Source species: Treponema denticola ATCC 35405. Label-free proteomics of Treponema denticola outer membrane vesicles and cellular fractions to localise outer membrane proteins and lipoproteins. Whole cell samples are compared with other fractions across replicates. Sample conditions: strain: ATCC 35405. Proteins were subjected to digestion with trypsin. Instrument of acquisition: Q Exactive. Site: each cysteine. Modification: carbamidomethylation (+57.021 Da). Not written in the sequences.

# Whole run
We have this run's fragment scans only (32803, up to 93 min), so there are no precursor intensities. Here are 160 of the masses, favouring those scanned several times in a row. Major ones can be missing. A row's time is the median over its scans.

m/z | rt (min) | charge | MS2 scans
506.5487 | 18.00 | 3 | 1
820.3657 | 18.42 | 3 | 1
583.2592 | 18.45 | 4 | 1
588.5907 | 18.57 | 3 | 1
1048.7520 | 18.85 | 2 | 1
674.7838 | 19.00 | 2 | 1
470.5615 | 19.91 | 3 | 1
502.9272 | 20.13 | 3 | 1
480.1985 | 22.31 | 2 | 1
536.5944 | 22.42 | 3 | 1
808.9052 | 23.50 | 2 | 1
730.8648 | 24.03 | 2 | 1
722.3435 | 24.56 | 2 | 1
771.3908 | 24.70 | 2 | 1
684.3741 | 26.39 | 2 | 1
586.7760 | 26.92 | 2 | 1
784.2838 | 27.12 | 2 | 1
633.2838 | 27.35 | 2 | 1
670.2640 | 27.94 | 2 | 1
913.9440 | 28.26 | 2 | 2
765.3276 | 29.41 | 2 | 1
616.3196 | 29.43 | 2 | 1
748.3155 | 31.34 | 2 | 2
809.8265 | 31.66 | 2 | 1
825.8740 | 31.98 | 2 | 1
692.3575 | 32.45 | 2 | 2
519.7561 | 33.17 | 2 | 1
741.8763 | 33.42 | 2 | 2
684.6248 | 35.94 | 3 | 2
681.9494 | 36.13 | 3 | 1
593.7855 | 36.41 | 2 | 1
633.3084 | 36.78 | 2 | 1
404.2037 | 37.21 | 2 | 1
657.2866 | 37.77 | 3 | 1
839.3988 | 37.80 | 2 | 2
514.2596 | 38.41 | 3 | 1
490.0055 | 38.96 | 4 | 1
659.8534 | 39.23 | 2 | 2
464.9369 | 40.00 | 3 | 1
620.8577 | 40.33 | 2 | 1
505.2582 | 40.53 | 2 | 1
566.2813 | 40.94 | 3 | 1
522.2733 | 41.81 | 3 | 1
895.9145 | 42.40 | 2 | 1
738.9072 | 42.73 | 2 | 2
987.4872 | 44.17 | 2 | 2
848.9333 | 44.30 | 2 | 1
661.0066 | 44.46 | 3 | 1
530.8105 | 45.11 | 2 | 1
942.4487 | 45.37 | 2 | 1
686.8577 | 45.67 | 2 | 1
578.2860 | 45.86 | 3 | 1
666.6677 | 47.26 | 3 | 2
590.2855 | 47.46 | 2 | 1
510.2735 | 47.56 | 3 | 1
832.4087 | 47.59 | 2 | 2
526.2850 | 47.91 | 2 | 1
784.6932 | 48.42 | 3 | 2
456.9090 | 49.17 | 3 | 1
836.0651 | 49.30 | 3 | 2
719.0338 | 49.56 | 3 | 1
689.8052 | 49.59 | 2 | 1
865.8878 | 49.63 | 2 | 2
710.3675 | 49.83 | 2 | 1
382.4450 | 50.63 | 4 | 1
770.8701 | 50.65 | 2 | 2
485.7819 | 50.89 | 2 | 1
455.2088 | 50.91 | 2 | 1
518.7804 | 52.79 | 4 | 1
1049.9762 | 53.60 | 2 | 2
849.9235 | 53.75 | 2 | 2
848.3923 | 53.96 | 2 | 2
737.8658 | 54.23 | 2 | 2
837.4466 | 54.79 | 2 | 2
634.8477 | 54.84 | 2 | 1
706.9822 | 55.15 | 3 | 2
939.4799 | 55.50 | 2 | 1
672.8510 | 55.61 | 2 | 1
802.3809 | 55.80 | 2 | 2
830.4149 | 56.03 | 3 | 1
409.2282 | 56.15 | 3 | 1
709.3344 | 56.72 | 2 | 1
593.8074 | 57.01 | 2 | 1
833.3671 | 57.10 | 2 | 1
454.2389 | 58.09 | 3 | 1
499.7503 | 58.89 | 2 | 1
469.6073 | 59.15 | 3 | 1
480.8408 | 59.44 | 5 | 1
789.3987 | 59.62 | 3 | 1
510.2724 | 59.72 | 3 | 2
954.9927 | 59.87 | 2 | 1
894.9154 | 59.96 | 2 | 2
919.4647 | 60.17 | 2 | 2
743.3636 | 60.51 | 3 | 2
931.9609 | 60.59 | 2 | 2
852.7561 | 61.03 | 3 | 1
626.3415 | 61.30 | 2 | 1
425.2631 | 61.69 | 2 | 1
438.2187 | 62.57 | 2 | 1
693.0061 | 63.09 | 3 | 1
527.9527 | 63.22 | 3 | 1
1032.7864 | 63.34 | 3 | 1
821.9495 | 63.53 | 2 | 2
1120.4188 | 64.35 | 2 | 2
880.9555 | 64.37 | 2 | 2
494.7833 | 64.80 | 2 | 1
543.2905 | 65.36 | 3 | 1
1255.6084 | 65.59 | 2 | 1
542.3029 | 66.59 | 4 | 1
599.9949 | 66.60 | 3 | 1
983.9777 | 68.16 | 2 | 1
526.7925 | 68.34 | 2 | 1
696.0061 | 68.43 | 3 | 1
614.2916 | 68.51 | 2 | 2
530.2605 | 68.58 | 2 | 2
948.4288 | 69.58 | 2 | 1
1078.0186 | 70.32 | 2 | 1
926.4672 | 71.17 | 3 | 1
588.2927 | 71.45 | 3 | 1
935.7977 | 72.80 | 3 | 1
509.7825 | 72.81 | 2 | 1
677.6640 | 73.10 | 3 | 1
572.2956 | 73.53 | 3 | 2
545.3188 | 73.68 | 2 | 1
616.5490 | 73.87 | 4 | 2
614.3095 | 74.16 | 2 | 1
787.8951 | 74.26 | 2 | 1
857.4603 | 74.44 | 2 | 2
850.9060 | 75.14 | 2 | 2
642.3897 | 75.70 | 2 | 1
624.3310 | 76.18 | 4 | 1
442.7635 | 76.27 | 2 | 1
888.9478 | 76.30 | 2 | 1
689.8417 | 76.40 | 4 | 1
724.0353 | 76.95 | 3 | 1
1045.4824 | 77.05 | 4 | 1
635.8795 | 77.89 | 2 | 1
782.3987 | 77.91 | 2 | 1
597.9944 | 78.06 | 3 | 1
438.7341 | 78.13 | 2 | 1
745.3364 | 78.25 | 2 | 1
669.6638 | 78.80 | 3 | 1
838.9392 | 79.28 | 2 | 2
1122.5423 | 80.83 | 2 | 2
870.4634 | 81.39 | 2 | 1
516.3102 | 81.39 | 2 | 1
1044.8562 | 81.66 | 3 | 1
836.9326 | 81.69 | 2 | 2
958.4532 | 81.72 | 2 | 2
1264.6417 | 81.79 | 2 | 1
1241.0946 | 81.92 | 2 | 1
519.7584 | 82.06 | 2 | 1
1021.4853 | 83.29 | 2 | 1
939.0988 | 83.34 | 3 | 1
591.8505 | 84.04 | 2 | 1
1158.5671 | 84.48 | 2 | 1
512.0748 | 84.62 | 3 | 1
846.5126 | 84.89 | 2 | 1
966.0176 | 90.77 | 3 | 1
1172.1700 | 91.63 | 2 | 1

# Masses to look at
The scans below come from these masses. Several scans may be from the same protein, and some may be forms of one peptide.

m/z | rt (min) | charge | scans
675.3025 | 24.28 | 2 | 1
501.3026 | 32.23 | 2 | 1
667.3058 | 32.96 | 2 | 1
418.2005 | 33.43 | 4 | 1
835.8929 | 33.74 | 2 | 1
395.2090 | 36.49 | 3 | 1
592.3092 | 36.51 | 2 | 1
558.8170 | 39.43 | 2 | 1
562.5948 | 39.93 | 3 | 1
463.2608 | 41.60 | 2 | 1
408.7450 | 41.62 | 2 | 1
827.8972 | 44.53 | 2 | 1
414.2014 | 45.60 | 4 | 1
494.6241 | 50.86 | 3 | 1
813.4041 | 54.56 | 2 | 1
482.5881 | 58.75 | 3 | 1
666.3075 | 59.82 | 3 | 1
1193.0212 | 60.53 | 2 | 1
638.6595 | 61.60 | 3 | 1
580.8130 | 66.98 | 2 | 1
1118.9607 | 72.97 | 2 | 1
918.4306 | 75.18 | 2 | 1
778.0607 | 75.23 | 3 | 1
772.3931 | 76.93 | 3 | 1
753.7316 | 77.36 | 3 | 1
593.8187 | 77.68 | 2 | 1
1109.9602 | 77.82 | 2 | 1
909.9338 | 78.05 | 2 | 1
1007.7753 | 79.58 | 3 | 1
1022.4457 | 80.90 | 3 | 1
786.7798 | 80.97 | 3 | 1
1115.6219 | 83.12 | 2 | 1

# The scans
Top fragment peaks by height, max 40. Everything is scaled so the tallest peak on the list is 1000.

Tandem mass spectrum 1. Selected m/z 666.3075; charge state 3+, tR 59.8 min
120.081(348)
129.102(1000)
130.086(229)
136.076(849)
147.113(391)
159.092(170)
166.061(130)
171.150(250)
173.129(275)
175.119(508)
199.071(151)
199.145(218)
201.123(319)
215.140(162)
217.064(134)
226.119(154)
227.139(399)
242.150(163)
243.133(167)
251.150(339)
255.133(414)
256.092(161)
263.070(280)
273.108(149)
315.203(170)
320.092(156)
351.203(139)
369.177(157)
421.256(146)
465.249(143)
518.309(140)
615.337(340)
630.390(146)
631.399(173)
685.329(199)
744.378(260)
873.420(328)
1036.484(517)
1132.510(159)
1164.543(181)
Hits: {"M(+15.99)DGASLELQYEEGHFVR": "very strong"}
Protein: DNA ligase (ligA, Q73MH0)
Peak identities: imm. Y (136.076); y8 (1036.484); y1 (175.119); imm. F (120.081); y5 (615.337); y7 (873.420); b2 (263.070); y6 (744.378); y9 (1164.543); b3-CH4SO (256.092); b3 (320.092); b2-CH4SO (199.071); y3 (421.256)

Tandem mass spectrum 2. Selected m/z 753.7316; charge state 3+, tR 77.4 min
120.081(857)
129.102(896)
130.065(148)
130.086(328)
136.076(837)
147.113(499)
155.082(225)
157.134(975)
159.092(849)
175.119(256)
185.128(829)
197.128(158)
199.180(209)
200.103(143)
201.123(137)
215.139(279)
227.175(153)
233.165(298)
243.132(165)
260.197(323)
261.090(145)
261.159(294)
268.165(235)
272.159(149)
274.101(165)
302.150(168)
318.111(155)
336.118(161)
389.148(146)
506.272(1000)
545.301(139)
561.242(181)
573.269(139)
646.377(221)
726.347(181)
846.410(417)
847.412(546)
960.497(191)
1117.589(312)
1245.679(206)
Hits: {"LAAGMELAAWKGEWVSADIIK": "strong"}
Protein: Outer membrane hemin-binding protein A (TDE_2056, Q73L10)
Peak identities: a2 (157.134); y1-H2O (129.102); imm. W (159.092); b2 (185.128); y1 (147.113); y1-NH3 (130.086); y2 (260.197); y10 (1117.589); y6 (646.377); y11 (1245.679); internal SAD (274.101); internal GME (318.111); internal AGME (389.148); internal AAG (200.103); b6 (573.269)

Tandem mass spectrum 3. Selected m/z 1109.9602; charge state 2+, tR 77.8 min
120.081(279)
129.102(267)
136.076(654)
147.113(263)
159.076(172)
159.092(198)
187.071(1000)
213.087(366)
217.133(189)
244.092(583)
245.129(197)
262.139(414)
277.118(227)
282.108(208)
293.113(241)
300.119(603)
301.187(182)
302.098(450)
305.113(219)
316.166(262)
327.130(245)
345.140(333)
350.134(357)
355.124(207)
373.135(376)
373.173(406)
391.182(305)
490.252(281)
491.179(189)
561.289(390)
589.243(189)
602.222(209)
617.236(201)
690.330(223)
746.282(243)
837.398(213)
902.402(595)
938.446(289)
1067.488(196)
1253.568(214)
Hits: {"ADGEYPDSMWETFEAVEDK": "very strong"}
Protein: Outer membrane hemin-binding protein A (TDE_2056, Q73L10)
Peak identities: b2 (187.071); imm. Y (136.076); internal PDS (300.119); b3 (244.092); internal DGE (302.098); y2 (262.139); y3-H2O (373.173); y5 (561.289); b4 (373.135); internal PD (213.087); internal GEY (350.134); a4 (345.140); y3 (391.182); y8 (938.446); y4 (490.252); imm. F (120.081); y1-H2O (129.102); y1 (147.113); internal PDSMWE (746.282); internal EY (293.113); internal FE (277.118); y6 (690.330); y10 (1253.568); y7 (837.398); internal PDS-H2O (282.108); b4-H2O (355.124); internal PDSMW (617.236); imm. W (159.092); y9 (1067.488); a2 (159.076)

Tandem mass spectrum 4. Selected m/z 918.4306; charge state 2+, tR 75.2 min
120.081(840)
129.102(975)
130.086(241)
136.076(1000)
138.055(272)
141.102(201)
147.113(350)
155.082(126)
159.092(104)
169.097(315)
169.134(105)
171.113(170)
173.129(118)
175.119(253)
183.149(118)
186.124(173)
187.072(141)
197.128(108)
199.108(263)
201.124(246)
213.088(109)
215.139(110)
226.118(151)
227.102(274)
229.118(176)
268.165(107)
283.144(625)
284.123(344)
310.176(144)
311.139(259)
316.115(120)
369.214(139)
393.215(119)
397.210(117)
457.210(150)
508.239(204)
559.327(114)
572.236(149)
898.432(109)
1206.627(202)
Hits: {"FYTPEGLEAAALDM(+15.99)YK picked at isotope +1": "moderate"}
Protein: Outer membrane hemin-binding protein A (TDE_2056, Q73L10), if the peptide is right
Peak identities: imm. Y (136.076); y1-H2O (129.102); imm. F (120.081); a2 (283.144); y1 (147.113); internal PEG (284.123); b2 (311.139); y1-NH3 (130.086); y4-CH4SO (508.239); y3 (457.210); y4 (572.236); y2 (310.176); y3-CH4SO (393.215); internal PEGL (397.210); y8 (898.432)

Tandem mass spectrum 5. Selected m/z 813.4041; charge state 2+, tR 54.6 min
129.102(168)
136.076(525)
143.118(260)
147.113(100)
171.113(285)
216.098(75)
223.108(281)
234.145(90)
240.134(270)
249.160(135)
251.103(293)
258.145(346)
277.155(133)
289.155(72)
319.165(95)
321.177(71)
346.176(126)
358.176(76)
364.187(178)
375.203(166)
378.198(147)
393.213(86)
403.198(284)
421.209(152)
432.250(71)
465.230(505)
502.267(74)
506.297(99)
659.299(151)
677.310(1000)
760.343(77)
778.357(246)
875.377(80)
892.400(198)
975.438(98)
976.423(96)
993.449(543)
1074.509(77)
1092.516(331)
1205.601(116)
Hits: {"GLSYLVTNTPDSGSSK": "very strong"}
Protein: DNA ligase (ligA, Q73MH0)
Peak identities: y7 (677.310); y10 (993.449); imm. Y (136.076); y5 (465.230); b3 (258.145); y11 (1092.516); internal SY (251.103); b2 (171.113); b4-H2O (403.198); internal SY-CO (223.108); b3-H2O (240.134); a2 (143.118); y8 (778.357); y9 (892.400); internal LSY (364.187); y1-H2O (129.102); b4 (421.209); y7-H2O (659.299); y4 (378.198); internal YL-CO (249.160); internal YL (277.155); internal LSY-H2O (346.176); y12 (1205.601); y1 (147.113); y10-H2O (975.438); y10-NH3 (976.423); y2 (234.145); a4 (393.213); y9-NH3 (875.377); y8-H2O (760.343); y11-H2O (1074.509); internal TN (216.098); y3 (321.177)

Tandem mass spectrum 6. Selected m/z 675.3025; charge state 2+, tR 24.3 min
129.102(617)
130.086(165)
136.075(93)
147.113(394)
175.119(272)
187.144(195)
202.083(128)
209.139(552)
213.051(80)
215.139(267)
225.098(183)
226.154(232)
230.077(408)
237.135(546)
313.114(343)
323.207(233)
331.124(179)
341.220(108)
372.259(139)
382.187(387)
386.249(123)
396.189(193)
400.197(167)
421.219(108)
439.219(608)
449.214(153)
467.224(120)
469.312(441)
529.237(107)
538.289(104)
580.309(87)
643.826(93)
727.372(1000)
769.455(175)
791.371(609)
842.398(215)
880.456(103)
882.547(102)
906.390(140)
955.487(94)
Hits: {"NDTIDPEDM(+15.99)KR": "very strong"}
Protein: DNA ligase (ligA, Q73MH0)
Peak identities: y6-CH4SO (727.372); y6 (791.371); b2 (230.077); b3-H2O (313.114); y1 (175.119); y7-CH4SO (842.398); y6 2+ (396.189); b3 (331.124); y7 (906.390); a2 (202.083); y3-CH4SO (386.249); y8-CH4SO (955.487); b2-NH3 (213.051)

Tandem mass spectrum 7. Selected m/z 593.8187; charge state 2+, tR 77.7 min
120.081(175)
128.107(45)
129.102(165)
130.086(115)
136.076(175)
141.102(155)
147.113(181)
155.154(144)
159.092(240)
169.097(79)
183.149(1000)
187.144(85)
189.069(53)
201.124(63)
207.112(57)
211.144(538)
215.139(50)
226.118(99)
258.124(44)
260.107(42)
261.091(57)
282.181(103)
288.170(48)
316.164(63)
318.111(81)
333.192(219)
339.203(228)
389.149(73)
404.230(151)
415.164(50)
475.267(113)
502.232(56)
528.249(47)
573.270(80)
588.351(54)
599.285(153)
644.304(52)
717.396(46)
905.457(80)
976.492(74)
Hits: {"(+26.02)-LAAGMELAAWK": "strong"}
Protein: Outer membrane hemin-binding protein A (TDE_2056, Q73L10)
Peak identities: a2 (183.149); b2 (211.144); imm. W (159.092); b4 (339.203); y2 (333.192); y1 (147.113); y1-H2O (129.102); b6 (599.285); y3 (404.230); y1-NH3 (130.086); y4 (475.267); b3 (282.181); internal GME (318.111); y8 (905.457); y9 (976.492); internal AGME (389.149); y2-NH3 (316.164); internal ME (261.091); y5 (588.351); internal GM (189.069); y6 (717.396); internal AW (258.124); internal AGM (260.107)

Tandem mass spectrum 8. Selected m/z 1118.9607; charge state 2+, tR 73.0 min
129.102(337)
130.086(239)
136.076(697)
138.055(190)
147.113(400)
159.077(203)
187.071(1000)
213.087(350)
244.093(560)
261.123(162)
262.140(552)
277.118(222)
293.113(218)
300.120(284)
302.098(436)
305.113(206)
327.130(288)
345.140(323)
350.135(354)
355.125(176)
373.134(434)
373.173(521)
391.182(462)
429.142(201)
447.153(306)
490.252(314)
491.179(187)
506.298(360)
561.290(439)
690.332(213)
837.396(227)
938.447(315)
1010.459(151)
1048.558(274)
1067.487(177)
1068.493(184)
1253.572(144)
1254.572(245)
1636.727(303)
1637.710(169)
Hits: {"ADGEYPDSM(+15.99)WETFEAVEDK picked at isotope +2": "very strong"}
Protein: Outer membrane hemin-binding protein A (TDE_2056, Q73L10)
Peak identities: b2 (187.071); imm. Y (136.076); b3 (244.093); y2 (262.140); y3-H2O (373.173); y3 (391.182); y5 (561.290); internal DGE (302.098); b4 (373.134); y1 (147.113); internal GEY (350.135); internal PD (213.087); y1-H2O (129.102); a4 (345.140); y8 (938.447); y4 (490.252); internal PDSM(+15.99) (447.153); internal PDS (300.120); y10 13C (1254.572); y1-NH3 (130.086); y7 (837.396); internal FE (277.118); internal EY (293.113); y6 (690.332); a2 (159.077); y9 13C (1068.493); y9 (1067.487); b4-H2O (355.125); internal YP (261.123); y10 (1253.572)

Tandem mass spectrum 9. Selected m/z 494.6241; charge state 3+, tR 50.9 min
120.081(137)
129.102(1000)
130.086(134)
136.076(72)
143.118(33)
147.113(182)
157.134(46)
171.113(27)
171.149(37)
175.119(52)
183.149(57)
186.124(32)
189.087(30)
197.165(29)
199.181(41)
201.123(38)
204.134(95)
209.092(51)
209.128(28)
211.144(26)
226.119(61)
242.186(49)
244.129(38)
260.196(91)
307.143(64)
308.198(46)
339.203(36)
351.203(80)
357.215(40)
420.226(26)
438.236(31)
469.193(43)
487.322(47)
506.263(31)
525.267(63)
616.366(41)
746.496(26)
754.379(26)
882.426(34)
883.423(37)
Hits: {"IKPPLTSEEGAVLK": "strong"}
Protein: DNA ligase (ligA, Q73MH0)
Peak identities: y1-H2O (129.102); y1 (147.113); y1-NH3 (130.086); y2 (260.196); b2 (242.186); y5 (487.322); y6 (616.366)
Apparently also in the isolation window: DKLIKEDLSSFGK/3 at m/z 493.94, with y2 (204.134); b2 (244.129); y3 (351.203); b3 (357.215); y4 (438.236); y5 (525.267)

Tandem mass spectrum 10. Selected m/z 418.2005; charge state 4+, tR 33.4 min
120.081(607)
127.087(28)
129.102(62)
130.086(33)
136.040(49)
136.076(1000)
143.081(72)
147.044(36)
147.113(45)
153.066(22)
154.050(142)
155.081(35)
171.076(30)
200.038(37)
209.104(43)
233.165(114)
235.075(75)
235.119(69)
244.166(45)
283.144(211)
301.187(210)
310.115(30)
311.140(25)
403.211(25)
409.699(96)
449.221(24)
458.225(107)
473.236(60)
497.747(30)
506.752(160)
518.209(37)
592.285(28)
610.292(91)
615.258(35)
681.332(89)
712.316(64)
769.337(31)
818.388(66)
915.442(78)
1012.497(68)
Hits: {"YFISM(+15.99)PPHAHGDGPK": "very strong"}
Protein: Outer membrane hemin-binding protein A (TDE_2056, Q73L10)
Peak identities: imm. Y (136.076); imm. F (120.081); a2 (283.144); y3 (301.187); y10 2+ (506.752); y9 2+ (458.225); y8 2+ (409.699); y6 (610.292); y7 (681.332); y9 (915.442); internal SM(+15.99) (235.075); internal PH (235.119); y10 (1012.497); y8 (818.388); y1-H2O (129.102); y5 (473.236); y1 (147.113); y2 (244.166); internal HA (209.104); internal GP (155.081); y1-NH3 (130.086); y10-H2O 2+ (497.747); internal HGD (310.115); y6-H2O (592.285); internal GP-CO (127.087); internal PPHA (403.211); b2 (311.140); y9-H2O 2+ (449.221)

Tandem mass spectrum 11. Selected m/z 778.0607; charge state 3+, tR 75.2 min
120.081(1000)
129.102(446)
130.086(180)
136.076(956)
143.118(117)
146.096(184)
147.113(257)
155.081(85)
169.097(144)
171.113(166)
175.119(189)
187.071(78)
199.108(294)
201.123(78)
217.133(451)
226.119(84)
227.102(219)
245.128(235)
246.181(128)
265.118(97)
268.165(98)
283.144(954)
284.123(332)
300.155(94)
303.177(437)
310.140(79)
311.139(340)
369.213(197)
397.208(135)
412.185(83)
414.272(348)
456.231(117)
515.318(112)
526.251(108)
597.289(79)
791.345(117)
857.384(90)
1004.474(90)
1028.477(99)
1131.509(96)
Hits: {"FYTPEGLEAAALDM(+15.99)YKTPAVK picked at isotope +1": "strong"}
Protein: Outer membrane hemin-binding protein A (TDE_2056, Q73L10)
Peak identities: imm. F (120.081); imm. Y (136.076); a2 (283.144); y1-H2O (129.102); y4 (414.272); b2 (311.139); internal PEG (284.123); internal TP (199.108); y1 (147.113); internal PE (227.102); internal TPAV (369.213); y1-NH3 (130.086); internal GL (171.113); internal PA (169.097); internal PEGL (397.208); y2 (246.181); internal GL-CO (143.118); y5 (515.318); internal PEGLE (526.251); internal PAV (268.165); internal YT (265.118); internal EGL (300.155); b3 (412.185); internal PEGLEA (597.289); internal EG (187.071)

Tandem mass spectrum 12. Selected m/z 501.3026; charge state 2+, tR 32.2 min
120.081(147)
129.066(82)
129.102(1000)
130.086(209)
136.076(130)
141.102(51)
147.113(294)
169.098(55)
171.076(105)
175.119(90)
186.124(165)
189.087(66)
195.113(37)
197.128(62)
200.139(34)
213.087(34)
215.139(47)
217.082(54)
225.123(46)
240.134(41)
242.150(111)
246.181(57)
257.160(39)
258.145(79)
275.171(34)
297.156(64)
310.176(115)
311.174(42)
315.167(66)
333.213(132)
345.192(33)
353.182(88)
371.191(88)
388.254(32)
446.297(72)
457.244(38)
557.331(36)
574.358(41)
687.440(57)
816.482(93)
Hits: {"GKEIQISVK": "very strong"}
Protein: Outer membrane hemin-binding protein A (TDE_2056, Q73L10)
Peak identities: y1-H2O (129.102); y1 (147.113); y1-NH3 (130.086); b2 (186.124); y3 (333.213); y7 (816.482); internal EIQ-H2O (353.182); internal EIQ (371.191); y4 (446.297); b3 (315.167); b3-H2O (297.156); y6 (687.440); y2 (246.181); b2-NH3 (169.098); y4-NH3 2+ (215.139); y5 (574.358); y5-NH3 (557.331)

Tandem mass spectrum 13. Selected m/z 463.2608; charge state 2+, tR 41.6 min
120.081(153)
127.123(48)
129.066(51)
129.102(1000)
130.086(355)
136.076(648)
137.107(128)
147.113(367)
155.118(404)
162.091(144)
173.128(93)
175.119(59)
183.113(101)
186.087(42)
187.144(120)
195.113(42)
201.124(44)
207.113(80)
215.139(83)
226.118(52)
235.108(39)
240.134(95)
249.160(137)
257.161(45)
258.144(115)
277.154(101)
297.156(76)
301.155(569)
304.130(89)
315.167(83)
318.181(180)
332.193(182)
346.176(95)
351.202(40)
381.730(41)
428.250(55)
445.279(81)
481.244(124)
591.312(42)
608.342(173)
Hits: {"(+26.02)-YKYLGQK": "strong"}
Protein: Outer membrane hemin-binding protein A (TDE_2056, Q73L10)
Peak identities: y1-H2O (129.102); imm. Y (136.076); b2-NH3 (301.155); y1 (147.113); y1-NH3 (130.086); y3 (332.193); b2 (318.181); y5 (608.342); a1 (162.091); internal YL-CO (249.160); b3 (481.244); y2-NH3 (258.144); internal YL (277.154); y3-NH3 (315.167); y4 (445.279); y4-NH3 (428.250); y2-H2O (257.161); y5-NH3 (591.312); internal GQ (186.087)

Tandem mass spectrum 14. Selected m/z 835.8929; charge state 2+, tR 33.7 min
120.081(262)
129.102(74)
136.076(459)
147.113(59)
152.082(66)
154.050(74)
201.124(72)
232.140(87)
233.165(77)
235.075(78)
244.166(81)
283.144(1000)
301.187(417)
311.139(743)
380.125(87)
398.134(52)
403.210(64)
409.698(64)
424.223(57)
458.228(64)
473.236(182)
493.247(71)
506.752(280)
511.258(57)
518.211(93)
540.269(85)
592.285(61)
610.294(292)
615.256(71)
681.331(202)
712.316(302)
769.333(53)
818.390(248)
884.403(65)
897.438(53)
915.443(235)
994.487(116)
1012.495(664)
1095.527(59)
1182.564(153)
Hits: {"YFISM(+15.99)PPHAHGDGPK picked at isotope +1": "very strong"}
Protein: Outer membrane hemin-binding protein A (TDE_2056, Q73L10)
Peak identities: a2 (283.144); b2 (311.139); y10 (1012.495); imm. Y (136.076); y3 (301.187); y6 (610.294); y10 2+ (506.752); imm. F (120.081); y8 (818.390); y9 (915.443); y7 (681.331); y5 (473.236); y12-CH4SO (1182.564); y10-H2O (994.487); internal PPHAH (540.269); y2 (244.166); internal SM(+15.99) (235.075); y1-H2O (129.102); internal IS (201.124); b4-H2O (493.247); internal PPHA (403.210); y9 2+ (458.228); y8 2+ (409.698); y6-H2O (592.285); y11-CH4SO (1095.527); y1 (147.113); b4 (511.258); b3 (424.223); y9-H2O (897.438)

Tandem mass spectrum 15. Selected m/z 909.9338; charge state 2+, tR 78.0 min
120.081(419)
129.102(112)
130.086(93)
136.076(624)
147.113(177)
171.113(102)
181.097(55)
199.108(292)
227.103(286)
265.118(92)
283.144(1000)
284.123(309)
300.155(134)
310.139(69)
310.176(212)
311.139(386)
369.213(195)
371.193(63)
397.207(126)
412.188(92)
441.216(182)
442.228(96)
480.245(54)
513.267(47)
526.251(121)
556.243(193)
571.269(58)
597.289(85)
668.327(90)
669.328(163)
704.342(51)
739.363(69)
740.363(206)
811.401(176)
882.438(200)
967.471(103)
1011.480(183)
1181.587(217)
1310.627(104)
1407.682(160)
Hits: {"FYTPEGLEAAALDMYK": "very strong"}
Protein: Outer membrane hemin-binding protein A (TDE_2056, Q73L10)
Peak identities: a2 (283.144); imm. Y (136.076); imm. F (120.081); b2 (311.139); internal PEG (284.123); internal TP (199.108); internal PE (227.103); y11 (1181.587); y2 (310.176); y6 (740.363); y8 (882.438); y4 (556.243); y9 (1011.480); y3 (441.216); y1 (147.113); y7 (811.401); y5 (669.328); y13 (1407.682); internal EGL (300.155); internal PEGL (397.207); internal PEGLE (526.251); y1-H2O (129.102); y12 (1310.627); internal GL (171.113); y1-NH3 (130.086); b3 (412.188); internal YT (265.118); internal PEGLEA (597.289); internal GLEA (371.193); internal TP-H2O (181.097); y13 2+ (704.342)

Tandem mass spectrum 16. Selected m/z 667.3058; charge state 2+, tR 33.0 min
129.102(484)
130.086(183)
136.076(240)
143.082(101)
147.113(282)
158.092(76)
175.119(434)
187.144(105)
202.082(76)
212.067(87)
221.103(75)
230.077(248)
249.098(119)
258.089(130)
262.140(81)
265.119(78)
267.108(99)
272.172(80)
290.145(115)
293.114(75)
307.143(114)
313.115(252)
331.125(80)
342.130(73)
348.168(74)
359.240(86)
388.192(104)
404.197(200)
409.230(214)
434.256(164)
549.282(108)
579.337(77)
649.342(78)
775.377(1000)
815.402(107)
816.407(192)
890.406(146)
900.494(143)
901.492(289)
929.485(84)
Relative to scan 6, the neutral mass is about 15.99 Da lighter. Recurring here: that scan's b2, b3 and y1. Moved by the same mass, divided by the ion's charge: scan 6's y6 to 775.377, y6 2+ to 388.192, y7 to 890.406.
Hits: {"NDTIDPEDMKR": "very strong"}
Protein: DNA ligase (ligA, Q73MH0)
Peak identities: y6 (775.377); y1 (175.119); b3-H2O (313.115); b2 (230.077); y3 (434.256); y7 (890.406); y4 (549.282); y6 2+ (388.192); b2-H2O (212.067); b3 (331.125); y1-NH3 (158.092); a2 (202.082); internal DPE (342.130)

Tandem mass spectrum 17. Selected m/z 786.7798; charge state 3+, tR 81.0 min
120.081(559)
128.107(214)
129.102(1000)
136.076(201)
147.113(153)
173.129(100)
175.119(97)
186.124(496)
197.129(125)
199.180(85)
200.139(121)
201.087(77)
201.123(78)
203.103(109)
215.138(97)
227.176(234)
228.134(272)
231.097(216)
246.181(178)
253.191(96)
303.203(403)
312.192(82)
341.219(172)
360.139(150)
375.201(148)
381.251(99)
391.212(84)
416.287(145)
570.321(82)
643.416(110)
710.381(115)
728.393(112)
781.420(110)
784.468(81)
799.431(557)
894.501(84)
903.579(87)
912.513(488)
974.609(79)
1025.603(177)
Hits: {"KAQELGTAIITEEAFLNLIGKV": "very strong"}
Protein: DNA ligase (ligA, Q73MH0)
Peak identities: imm. F (120.081); b8 (799.431); internal GK (186.124); b9 (912.513); y3 (303.203); internal LN (228.134); internal II (227.176); internal TE (231.097); y2 (246.181); b10 (1025.603); internal LNL (341.219); internal TEE (360.139); internal FLN (375.201); y4 (416.287); internal IT-H2O (197.129); b2 (200.139); b7-H2O (710.381); b7 (728.393); y6 (643.416); b8-H2O (781.420); internal TE-CO (203.103); internal IT (215.138); internal II-CO (199.180); b9-H2O (894.501); b8-H2O 2+ (391.212); b5 (570.321); y9 (974.609); internal EA (201.087)

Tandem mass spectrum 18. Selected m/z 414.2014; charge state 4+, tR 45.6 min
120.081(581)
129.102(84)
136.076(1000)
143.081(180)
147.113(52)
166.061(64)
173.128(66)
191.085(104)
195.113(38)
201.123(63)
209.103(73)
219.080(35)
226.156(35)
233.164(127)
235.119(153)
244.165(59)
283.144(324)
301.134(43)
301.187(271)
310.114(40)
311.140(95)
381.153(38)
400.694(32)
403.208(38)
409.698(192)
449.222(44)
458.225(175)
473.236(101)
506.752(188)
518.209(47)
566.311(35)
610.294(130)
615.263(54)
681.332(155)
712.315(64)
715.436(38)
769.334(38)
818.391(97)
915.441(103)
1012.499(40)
Relative to scan 10, this peptide measures about 16.00 Da lighter. Recurring here: scan 10's y6, y7, y8, y8 2+, y9, y9 2+, y10 and y10 2+.
Hits: {"YFISMPPHAHGDGPK": "very strong"}
Protein: Outer membrane hemin-binding protein A (TDE_2056, Q73L10)
Peak identities: imm. Y (136.076); imm. F (120.081); a2 (283.144); y3 (301.187); y8 2+ (409.698); y10 2+ (506.752); y9 2+ (458.225); y7 (681.332); internal PH (235.119); y6 (610.294); internal SM-CO (191.085); y9 (915.441); y5 (473.236); y8 (818.391); b2 (311.140); y1-H2O (129.102); internal HA (209.103); internal IS-CO (173.128); internal IS (201.123); y2 (244.165); internal PHAHGD (615.263); y1 (147.113); y9-H2O 2+ (449.222); internal HGD (310.114); y10 (1012.499); internal PPHA (403.208); internal AHGD (381.153); internal PP (195.113); internal SM (219.080); y2-H2O (226.156); y8-H2O 2+ (400.694)

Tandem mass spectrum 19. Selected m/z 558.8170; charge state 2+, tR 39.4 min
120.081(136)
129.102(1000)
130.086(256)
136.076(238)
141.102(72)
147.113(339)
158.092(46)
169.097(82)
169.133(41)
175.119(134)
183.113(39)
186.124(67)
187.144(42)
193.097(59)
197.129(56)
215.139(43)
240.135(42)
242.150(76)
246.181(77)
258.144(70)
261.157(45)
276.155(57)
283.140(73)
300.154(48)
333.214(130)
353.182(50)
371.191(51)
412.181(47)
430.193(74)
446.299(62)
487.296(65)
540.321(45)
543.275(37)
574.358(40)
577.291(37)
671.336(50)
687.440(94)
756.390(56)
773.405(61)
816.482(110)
Against scan 12, this peptide measures about 115.03 Da heavier. The peaks in common include scan 12's y1, y2, y3, y4, y5, y6 and y7. Shifted by that mass: scan 12's b3 to 430.193 (b4 here).
Hits: {"DGKEIQISVK": "very strong"}
Protein: Outer membrane hemin-binding protein A (TDE_2056, Q73L10)
Peak identities: y1-H2O (129.102); y1 (147.113); y1-NH3 (130.086); y3 (333.214); y7 (816.482); y6 (687.440); y2 (246.181); b4 (430.193); b3-H2O (283.140); y4 (446.299); internal EIQ (371.191); internal EIQ-H2O (353.182); b6 (671.336); b4-H2O (412.181); y5 (574.358); b5 (543.275)

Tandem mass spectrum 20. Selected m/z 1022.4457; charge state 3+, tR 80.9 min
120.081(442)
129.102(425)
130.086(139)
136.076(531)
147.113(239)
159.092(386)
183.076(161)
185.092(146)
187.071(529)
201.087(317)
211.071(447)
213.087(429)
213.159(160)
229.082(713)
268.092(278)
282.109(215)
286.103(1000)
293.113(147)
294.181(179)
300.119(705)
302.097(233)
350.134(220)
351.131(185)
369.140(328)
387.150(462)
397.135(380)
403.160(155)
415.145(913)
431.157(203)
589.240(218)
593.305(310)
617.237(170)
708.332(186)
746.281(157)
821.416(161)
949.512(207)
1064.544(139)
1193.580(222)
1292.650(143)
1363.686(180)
Hits: unassigned

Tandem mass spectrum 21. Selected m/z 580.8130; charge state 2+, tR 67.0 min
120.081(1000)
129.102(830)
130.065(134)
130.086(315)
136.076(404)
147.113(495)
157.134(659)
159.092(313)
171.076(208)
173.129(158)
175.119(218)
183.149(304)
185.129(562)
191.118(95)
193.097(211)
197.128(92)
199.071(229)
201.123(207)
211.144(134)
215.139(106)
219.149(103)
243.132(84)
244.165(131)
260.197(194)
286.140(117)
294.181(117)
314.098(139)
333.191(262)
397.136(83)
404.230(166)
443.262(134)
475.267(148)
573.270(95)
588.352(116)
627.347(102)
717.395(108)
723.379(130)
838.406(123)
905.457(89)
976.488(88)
Relative to scan 7, this peptide measures about 26.01 Da lighter. Shared peaks include that scan's y1, y2, y3, y4, y5, y6, y8 and y9. Moved by the same mass: that scan's b2 to 185.129, b6 to 573.270.
Hits: {"LAAGMELAAWK": "very strong"}
Protein: Outer membrane hemin-binding protein A (TDE_2056, Q73L10)
Peak identities: y1-H2O (129.102); a2 (157.134); b2 (185.129); y1 (147.113); y1-NH3 (130.086); imm. W (159.092); y2 (333.191); y3 (404.230); y4 (475.267); y5 (588.352); y6 (717.395); b6 (573.270); y8 (905.457); y9 (976.488)

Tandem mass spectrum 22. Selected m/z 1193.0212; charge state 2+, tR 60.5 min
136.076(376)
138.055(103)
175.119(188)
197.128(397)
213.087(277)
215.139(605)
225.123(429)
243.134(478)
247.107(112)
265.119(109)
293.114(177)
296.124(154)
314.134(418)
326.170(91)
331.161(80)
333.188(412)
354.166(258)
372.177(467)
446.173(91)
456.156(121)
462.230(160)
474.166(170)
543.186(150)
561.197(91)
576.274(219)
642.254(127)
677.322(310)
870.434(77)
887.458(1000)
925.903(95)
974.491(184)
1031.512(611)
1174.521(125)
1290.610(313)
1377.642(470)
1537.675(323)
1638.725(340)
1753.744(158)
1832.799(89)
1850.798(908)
Hits: {"EIEYPDTCSVCGSPLTNEGTR": "very strong"}
Protein: DNA ligase (ligA, Q73MH0)
Peak identities: y8 (887.458); y17 (1850.798); y10 (1031.512); a2 (215.139); b2 (243.134); y13 (1377.642); b3 (372.177); b2-H2O (225.123); internal PDT (314.134); y3 (333.188); imm. Y (136.076); y15 (1638.725); y14 (1537.675); y12 (1290.610); y6 (677.322); internal PD (213.087); b3-H2O (354.166); y5 (576.274); y1 (175.119); y9 (974.491); internal EY (293.114); internal PDTC (474.166); y4 (462.230); y16 (1753.744); internal PDT-H2O (296.124); y11-NH3 (1174.521); internal EY-CO (265.119); y17 2+ (925.903); internal PDTCS (561.197); y17-H2O (1832.799); y8-NH3 (870.434)

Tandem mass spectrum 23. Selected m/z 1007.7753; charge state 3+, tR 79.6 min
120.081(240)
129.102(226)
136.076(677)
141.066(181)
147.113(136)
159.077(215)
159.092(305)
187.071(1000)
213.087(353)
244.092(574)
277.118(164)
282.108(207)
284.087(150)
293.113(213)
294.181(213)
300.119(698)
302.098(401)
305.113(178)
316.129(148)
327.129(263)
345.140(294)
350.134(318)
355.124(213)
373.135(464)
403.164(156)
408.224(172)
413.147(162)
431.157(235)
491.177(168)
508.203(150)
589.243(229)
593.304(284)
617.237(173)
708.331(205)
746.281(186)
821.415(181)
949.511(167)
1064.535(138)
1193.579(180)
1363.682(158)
Relative to scan 3, this peptide measures about 802.40 Da heavier. The peaks in common include that scan's b2, b3, b4 and y1. Moved by the same mass: that scan's y2 to 1064.535 (y9 here), y3 to 1193.579 (y10 here), y5 to 1363.682 (y12 here).
Hits: {"ADGEYPDSMWETFEAVEDKLDNANFK": "very strong"}
Protein: Outer membrane hemin-binding protein A (TDE_2056, Q73L10)
Peak identities: b2 (187.071); internal PDS (300.119); imm. Y (136.076); b3 (244.092); b4 (373.135); internal DGE (302.098); internal PD (213.087); internal GEY (350.134); imm. W (159.092); a4 (345.140); y5 (593.304); imm. F (120.081); internal PDSM (431.157); y1-H2O (129.102); a2 (159.077); internal EY (293.113); b4-H2O (355.124); y2 (294.181); internal PDS-H2O (282.108); y6 (708.331); internal PDSMWE (746.281); y7 (821.415); y10 (1193.579); internal PDSMW (617.237); y3 (408.224); y8 (949.511); internal FE (277.118); y12 (1363.682); internal DGE-H2O (284.087); internal WE (316.129); y9 (1064.535); y1 (147.113)

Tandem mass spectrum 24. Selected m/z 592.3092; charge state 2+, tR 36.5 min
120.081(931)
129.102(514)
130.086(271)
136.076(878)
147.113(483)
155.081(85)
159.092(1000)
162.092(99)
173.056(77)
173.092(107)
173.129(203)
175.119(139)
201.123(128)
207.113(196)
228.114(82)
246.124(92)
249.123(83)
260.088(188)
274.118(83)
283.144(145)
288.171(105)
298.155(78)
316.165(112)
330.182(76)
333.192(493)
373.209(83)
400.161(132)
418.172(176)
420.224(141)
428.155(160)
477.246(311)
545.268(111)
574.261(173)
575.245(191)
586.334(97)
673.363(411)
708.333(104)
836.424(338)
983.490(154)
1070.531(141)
Hits: {"LSFYSGRPEK": "very strong"}
Protein: UDP-N-acetylglucosamine--N-acetylmuramyl-(pentapeptide) pyrophosphoryl-undecaprenol N-acetylglucosamine transferase (murG, Q73L91)
Peak identities: imm. F (120.081); imm. Y (136.076); y1-H2O (129.102); y1 (147.113); y6 (673.363); y7 (836.424); y1-NH3 (130.086); a2 (173.129); y8 (983.490); y9 (1070.531); b2 (201.123); y5 (586.334); y3 (373.209); b3-H2O (330.182)

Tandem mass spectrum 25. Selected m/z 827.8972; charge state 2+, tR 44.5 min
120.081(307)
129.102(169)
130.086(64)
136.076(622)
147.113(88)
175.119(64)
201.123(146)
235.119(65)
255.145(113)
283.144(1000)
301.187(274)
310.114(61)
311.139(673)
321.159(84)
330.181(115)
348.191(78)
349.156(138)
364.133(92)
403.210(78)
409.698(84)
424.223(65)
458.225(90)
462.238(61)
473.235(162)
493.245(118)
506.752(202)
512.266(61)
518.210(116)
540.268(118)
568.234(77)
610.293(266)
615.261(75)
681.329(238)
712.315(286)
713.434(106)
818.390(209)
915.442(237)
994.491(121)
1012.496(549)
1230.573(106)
Hits: {"YFISMPPHAHGDGPK picked at isotope +1": "very strong"}
Protein: Outer membrane hemin-binding protein A (TDE_2056, Q73L10)
Peak identities: a2 (283.144); b2 (311.139); imm. Y (136.076); y10 (1012.496); imm. F (120.081); y3 (301.187); y6 (610.293); y7 (681.329); y9 (915.442); y8 (818.390); y10 2+ (506.752); y1-H2O (129.102); y5 (473.235); internal IS (201.123); y10-H2O (994.491); internal PPHAH (540.268); b4-H2O (493.245); internal FIS-H2O (330.181); y12 (1230.573); y9 2+ (458.225); y1 (147.113); y8 2+ (409.698); internal PPHA (403.210); internal FIS (348.191); internal PHAHGD (615.261); b3 (424.223); internal PH (235.119); y1-NH3 (130.086); internal HGD (310.114)

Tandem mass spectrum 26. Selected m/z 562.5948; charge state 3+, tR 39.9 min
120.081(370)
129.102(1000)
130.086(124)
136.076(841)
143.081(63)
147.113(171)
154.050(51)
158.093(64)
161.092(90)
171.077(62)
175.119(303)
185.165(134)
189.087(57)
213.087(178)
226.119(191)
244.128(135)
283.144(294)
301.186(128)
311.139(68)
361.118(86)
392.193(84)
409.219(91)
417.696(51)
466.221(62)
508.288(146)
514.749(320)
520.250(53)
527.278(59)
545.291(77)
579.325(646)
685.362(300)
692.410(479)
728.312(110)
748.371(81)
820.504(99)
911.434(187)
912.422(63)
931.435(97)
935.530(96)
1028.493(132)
Hits: {"YFISM(+15.99)PPH(+15.99)AHGDGPK": "very weak", "YFISM(+15.99)PPHAH(+15.99)GDGPK": "very weak"}
The site of the modification is ambiguous.
Protein: Outer membrane hemin-binding protein A (TDE_2056, Q73L10), if the peptide is right
Peak identities, assuming the first: y1-H2O (129.102); imm. Y (136.076); imm. F (120.081); y10 2+ (514.749); a2 (283.144); y1 (147.113); y10 (1028.493); y3 (301.186); y1-NH3 (130.086); y9 (931.435); b2 (311.139); y9 2+ (466.221); y8 2+ (417.696)

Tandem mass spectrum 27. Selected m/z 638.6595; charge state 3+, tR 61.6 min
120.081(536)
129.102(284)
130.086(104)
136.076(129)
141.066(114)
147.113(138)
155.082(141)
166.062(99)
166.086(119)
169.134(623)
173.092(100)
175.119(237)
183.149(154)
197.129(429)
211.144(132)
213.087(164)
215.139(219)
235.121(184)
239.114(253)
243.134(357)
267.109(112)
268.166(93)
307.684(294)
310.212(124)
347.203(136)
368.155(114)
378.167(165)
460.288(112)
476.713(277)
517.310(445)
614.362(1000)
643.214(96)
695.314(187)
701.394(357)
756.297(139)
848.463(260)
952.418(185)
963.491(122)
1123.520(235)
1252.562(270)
Hits: {"IPVITHECDFSPGLATR picked at isotope +1": "very strong"}
Protein: UDP-N-acetylglucosamine--N-acetylmuramyl-(pentapeptide) pyrophosphoryl-undecaprenol N-acetylglucosamine transferase (murG, Q73L91)
Peak identities: y6 (614.362); internal PV-CO (169.134); imm. F (120.081); y5 (517.310); internal PV (197.129); y7 (701.394); y6 2+ (307.684); y11 (1252.562); y8 (848.463); internal TH (239.114); y1 (175.119); y10 (1123.520); internal IT (215.139); y12 2+ (695.314); a2 (183.149); internal PG (155.082); y3 (347.203); b2 (211.144); b3 (310.212); y9 (963.491); internal THE (368.155); internal HE (267.109); y4 (460.288); internal AT (173.092); internal PGL (268.166)

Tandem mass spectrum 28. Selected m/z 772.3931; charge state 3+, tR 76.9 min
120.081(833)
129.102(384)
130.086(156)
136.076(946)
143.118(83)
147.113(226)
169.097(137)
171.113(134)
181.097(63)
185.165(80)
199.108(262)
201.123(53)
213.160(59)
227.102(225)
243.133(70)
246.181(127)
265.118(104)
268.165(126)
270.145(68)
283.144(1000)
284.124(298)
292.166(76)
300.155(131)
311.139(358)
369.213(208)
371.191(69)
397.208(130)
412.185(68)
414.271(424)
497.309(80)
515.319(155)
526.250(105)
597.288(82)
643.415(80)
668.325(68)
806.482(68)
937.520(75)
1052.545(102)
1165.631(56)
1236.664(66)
Against scan 15, the neutral mass is about 496.30 Da heavier. Shared peaks include that scan's b2, b3 and y1. Shifted by that mass: scan 15's y2 to 806.482 (y7 here), y3 to 937.520 (y8 here), y4 to 1052.545 (y9 here), y5 to 1165.631 (y10 here), y6 to 1236.664 (y11 here).
Hits: {"FYTPEGLEAAALDMYKTPAVK": "very strong"}
Protein: Outer membrane hemin-binding protein A (TDE_2056, Q73L10)
Peak identities: a2 (283.144); imm. Y (136.076); imm. F (120.081); y4 (414.271); y1-H2O (129.102); b2 (311.139); internal PEG (284.124); internal TP (199.108); y1 (147.113); internal PE (227.102); internal TPAV (369.213); y1-NH3 (130.086); y5 (515.319); internal PA (169.097); internal GL (171.113); internal EGL (300.155); internal PEGL (397.208); y2 (246.181); internal PAV (268.165); internal PEGLE (526.250); internal YT (265.118); y9 (1052.545); internal GL-CO (143.118); internal PEGLEA (597.288); y6 (643.415); y5-H2O (497.309); internal YK (292.166); y8 (937.520); internal LE (243.133); internal GLEA (371.191); b3 (412.185); y7 (806.482); internal TPA (270.145); y11 (1236.664); internal TP-H2O (181.097); y10 (1165.631)

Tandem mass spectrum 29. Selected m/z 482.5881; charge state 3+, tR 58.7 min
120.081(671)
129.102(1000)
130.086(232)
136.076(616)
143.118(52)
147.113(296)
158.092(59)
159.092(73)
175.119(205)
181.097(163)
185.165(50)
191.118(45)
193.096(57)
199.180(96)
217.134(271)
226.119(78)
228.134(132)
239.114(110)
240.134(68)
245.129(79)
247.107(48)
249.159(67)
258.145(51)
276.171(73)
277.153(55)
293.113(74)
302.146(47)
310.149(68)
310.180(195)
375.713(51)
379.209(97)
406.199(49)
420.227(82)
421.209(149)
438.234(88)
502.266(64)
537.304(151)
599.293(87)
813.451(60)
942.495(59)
Hits: {"MPFKEYIVQYK": "very strong"}
Protein: DNA ligase (ligA, Q73MH0)
Peak identities: y1-H2O (129.102); imm. F (120.081); imm. Y (136.076); y1 (147.113); internal PF-CO (217.134); y1-NH3 (130.086); y2 (310.180); y4 (537.304); y3-NH3 (421.209); internal VQ (228.134); y3 (438.234); y3-H2O (420.227); internal PF (245.129); internal EY (293.113); internal FK (276.171); internal KE-H2O (240.134); internal YI-CO (249.159); internal PFKE (502.266); y6 (813.451); y7 (942.495); internal YI (277.153); internal KE (258.145); internal EYI (406.199)

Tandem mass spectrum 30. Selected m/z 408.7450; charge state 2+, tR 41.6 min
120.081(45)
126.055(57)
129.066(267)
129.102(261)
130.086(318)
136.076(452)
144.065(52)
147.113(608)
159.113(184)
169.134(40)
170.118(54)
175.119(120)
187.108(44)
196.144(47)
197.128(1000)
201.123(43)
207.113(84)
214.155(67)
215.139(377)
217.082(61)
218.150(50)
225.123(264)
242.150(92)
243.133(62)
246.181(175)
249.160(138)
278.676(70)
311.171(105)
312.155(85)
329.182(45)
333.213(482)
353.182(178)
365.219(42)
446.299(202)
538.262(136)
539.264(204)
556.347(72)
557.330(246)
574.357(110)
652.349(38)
Against scan 12, the neutral mass is about 185.12 Da lighter. Shared peaks include scan 12's y1, y2, y3, y4 and y5.
Hits: {"EIQISVK": "very strong"}
Protein: Outer membrane hemin-binding protein A (TDE_2056, Q73L10)
Peak identities: y1 (147.113); y3 (333.213); a2 (215.139); y1-NH3 (130.086); b2-H2O (225.123); y1-H2O (129.102); y5-NH3 (557.330); y4 (446.299); internal SV-CO (159.113); b3-H2O (353.182); y2 (246.181); y5 (574.357); internal QIS-H2O (311.171); internal IQ (242.150); y5-H2O (556.347); y5-H2O 2+ (278.676); internal IQ-CO (214.155); b2 (243.133); internal QIS (329.182); internal SV (187.108); internal IS (201.123)

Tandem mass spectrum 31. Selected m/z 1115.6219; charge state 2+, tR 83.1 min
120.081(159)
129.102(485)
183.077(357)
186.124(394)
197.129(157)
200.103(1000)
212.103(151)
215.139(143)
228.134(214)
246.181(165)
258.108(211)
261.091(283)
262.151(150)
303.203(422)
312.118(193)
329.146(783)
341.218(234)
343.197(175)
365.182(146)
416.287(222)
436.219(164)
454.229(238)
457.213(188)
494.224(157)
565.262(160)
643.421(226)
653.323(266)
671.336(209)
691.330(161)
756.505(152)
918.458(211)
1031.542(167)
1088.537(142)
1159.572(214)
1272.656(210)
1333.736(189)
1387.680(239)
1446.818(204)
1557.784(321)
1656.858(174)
Relative to scan 17, this peptide measures about 128.09 Da lighter. Recurring here: scan 17's y2, y3 and y4. Moved by the same mass: scan 17's b8 to 671.336 (b7 here).
Hits: {"AQELGTAIITEEAFLNLIGKV": "very strong"}
Protein: DNA ligase (ligA, Q73MH0)
Peak identities: b2 (200.103); b3 (329.146); y3 (303.203); internal GK (186.124); b2-NH3 (183.077); b7-H2O (653.323); internal LNL (341.218); y4 (416.287); internal LN (228.134); internal QE (258.108); b7 (671.336); y13 (1446.818); b3-NH3 (312.118); y12 (1333.736); internal LGTA (343.197); y2 (246.181); imm. F (120.081); internal IT-H2O (197.129); y7 (756.505); internal IT (215.139)

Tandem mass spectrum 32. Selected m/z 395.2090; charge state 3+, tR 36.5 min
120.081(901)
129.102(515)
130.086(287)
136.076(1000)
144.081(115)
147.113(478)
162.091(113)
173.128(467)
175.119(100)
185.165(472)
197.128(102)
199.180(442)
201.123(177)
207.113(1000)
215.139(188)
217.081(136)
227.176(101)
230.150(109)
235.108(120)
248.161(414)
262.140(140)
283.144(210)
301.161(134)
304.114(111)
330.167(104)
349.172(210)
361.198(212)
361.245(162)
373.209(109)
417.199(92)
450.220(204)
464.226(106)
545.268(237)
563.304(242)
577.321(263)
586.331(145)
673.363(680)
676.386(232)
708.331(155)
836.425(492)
The same neutral mass as scan 24, at another charge and at about the same time. Shared peaks include scan 24's b2, y1, y3, y5, y6 and y7.
Hits: {"LSFYSGRPEK": "strong"}
Protein: UDP-N-acetylglucosamine--N-acetylmuramyl-(pentapeptide) pyrophosphoryl-undecaprenol N-acetylglucosamine transferase (murG, Q73L91)
Peak identities: imm. Y (136.076); internal SF-CO (207.113); imm. F (120.081); y6 (673.363); y1-H2O (129.102); y7 (836.425); y1 (147.113); a2 (173.128); y1-NH3 (130.086); b2 (201.123); y5 (586.331); internal SGR (301.161); internal SF (235.108); y3 (373.209); internal YSGR (464.226)

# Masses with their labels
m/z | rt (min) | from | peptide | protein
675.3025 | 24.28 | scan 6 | NDTIDPEDM(+15.99)KR | ligA
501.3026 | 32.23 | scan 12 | GKEIQISVK | Outer membrane hemin-binding protein A (Q73L10)
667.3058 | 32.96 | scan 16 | NDTIDPEDMKR | ligA
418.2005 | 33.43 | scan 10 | YFISM(+15.99)PPHAHGDGPK | Outer membrane hemin-binding protein A (Q73L10)
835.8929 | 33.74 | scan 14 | YFISM(+15.99)PPHAHGDGPK picked at isotope +1 | Outer membrane hemin-binding protein A (Q73L10)
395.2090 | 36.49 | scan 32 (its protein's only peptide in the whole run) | LSFYSGRPEK | murG (rests on one peptide)
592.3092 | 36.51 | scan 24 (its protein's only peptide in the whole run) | LSFYSGRPEK | murG (rests on one peptide)
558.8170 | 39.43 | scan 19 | DGKEIQISVK | Outer membrane hemin-binding protein A (Q73L10)
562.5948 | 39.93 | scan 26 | YFISM(+15.99)PPH(+15.99)AHGDGPK (only a guess) | Outer membrane hemin-binding protein A (Q73L10), if the peptide is right
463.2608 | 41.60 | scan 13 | (+26.02)-YKYLGQK | Outer membrane hemin-binding protein A (Q73L10)
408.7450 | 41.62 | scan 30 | EIQISVK | Outer membrane hemin-binding protein A (Q73L10)
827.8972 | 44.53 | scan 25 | YFISMPPHAHGDGPK picked at isotope +1 | Outer membrane hemin-binding protein A (Q73L10)
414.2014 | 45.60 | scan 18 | YFISMPPHAHGDGPK | Outer membrane hemin-binding protein A (Q73L10)
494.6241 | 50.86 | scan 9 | IKPPLTSEEGAVLK | ligA
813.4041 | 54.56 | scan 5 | GLSYLVTNTPDSGSSK | ligA
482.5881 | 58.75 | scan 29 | MPFKEYIVQYK | ligA
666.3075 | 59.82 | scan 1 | M(+15.99)DGASLELQYEEGHFVR | ligA
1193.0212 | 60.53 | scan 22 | EIEYPDTCSVCGSPLTNEGTR | ligA
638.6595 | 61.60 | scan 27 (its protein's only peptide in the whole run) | IPVITHECDFSPGLATR picked at isotope +1 | murG (rests on one peptide)
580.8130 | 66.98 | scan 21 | LAAGMELAAWK | Outer membrane hemin-binding protein A (Q73L10)
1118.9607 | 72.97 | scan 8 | ADGEYPDSM(+15.99)WETFEAVEDK picked at isotope +2 | Outer membrane hemin-binding protein A (Q73L10)
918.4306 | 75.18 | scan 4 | FYTPEGLEAAALDM(+15.99)YK picked at isotope +1 (uncertain) | Outer membrane hemin-binding protein A (Q73L10), if the peptide is right
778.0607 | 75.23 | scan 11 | FYTPEGLEAAALDM(+15.99)YKTPAVK picked at isotope +1 | Outer membrane hemin-binding protein A (Q73L10)
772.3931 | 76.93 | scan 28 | FYTPEGLEAAALDMYKTPAVK | Outer membrane hemin-binding protein A (Q73L10)
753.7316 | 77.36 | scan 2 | LAAGMELAAWKGEWVSADIIK | Outer membrane hemin-binding protein A (Q73L10)
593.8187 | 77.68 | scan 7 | (+26.02)-LAAGMELAAWK | Outer membrane hemin-binding protein A (Q73L10)
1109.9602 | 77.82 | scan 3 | ADGEYPDSMWETFEAVEDK | Outer membrane hemin-binding protein A (Q73L10)
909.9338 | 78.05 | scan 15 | FYTPEGLEAAALDMYK | Outer membrane hemin-binding protein A (Q73L10)
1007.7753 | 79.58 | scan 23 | ADGEYPDSMWETFEAVEDKLDNANFK | Outer membrane hemin-binding protein A (Q73L10)
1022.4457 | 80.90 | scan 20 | unassigned | -
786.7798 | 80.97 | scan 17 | KAQELGTAIITEEAFLNLIGKV | ligA
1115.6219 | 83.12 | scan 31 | AQELGTAIITEEAFLNLIGKV | ligA

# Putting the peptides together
- Scans 1, 5, 6, 9, 16, 17, 22, 29 and 31: 8 peptides of DNA ligase (ligA, Q73MH0). These scans cover residues 89-116, 276-286, 380-400, 557-570, 606-621 and 624-645 of its 645 residues.
- Scans 2, 3, 7, 8, 10, 11, 12, 13, 14, 15, 18, 19, 21, 23, 25, 28 and 30: 11 peptides of Outer membrane hemin-binding protein A (TDE_2056, Q73L10). These scans cover residues 35-55, 73-93 and 110-167 of its 403 residues. Scans 4 and 26 may belong here too.
- Scans 24, 27 and 32: 2 peptides of UDP-N-acetylglucosamine--N-acetylmuramyl-(pentapeptide) pyrophosphoryl-undecaprenol N-acetylglucosamine transferase (murG, Q73L91). These scans cover residues 124-140 and 177-186 of its 391 residues.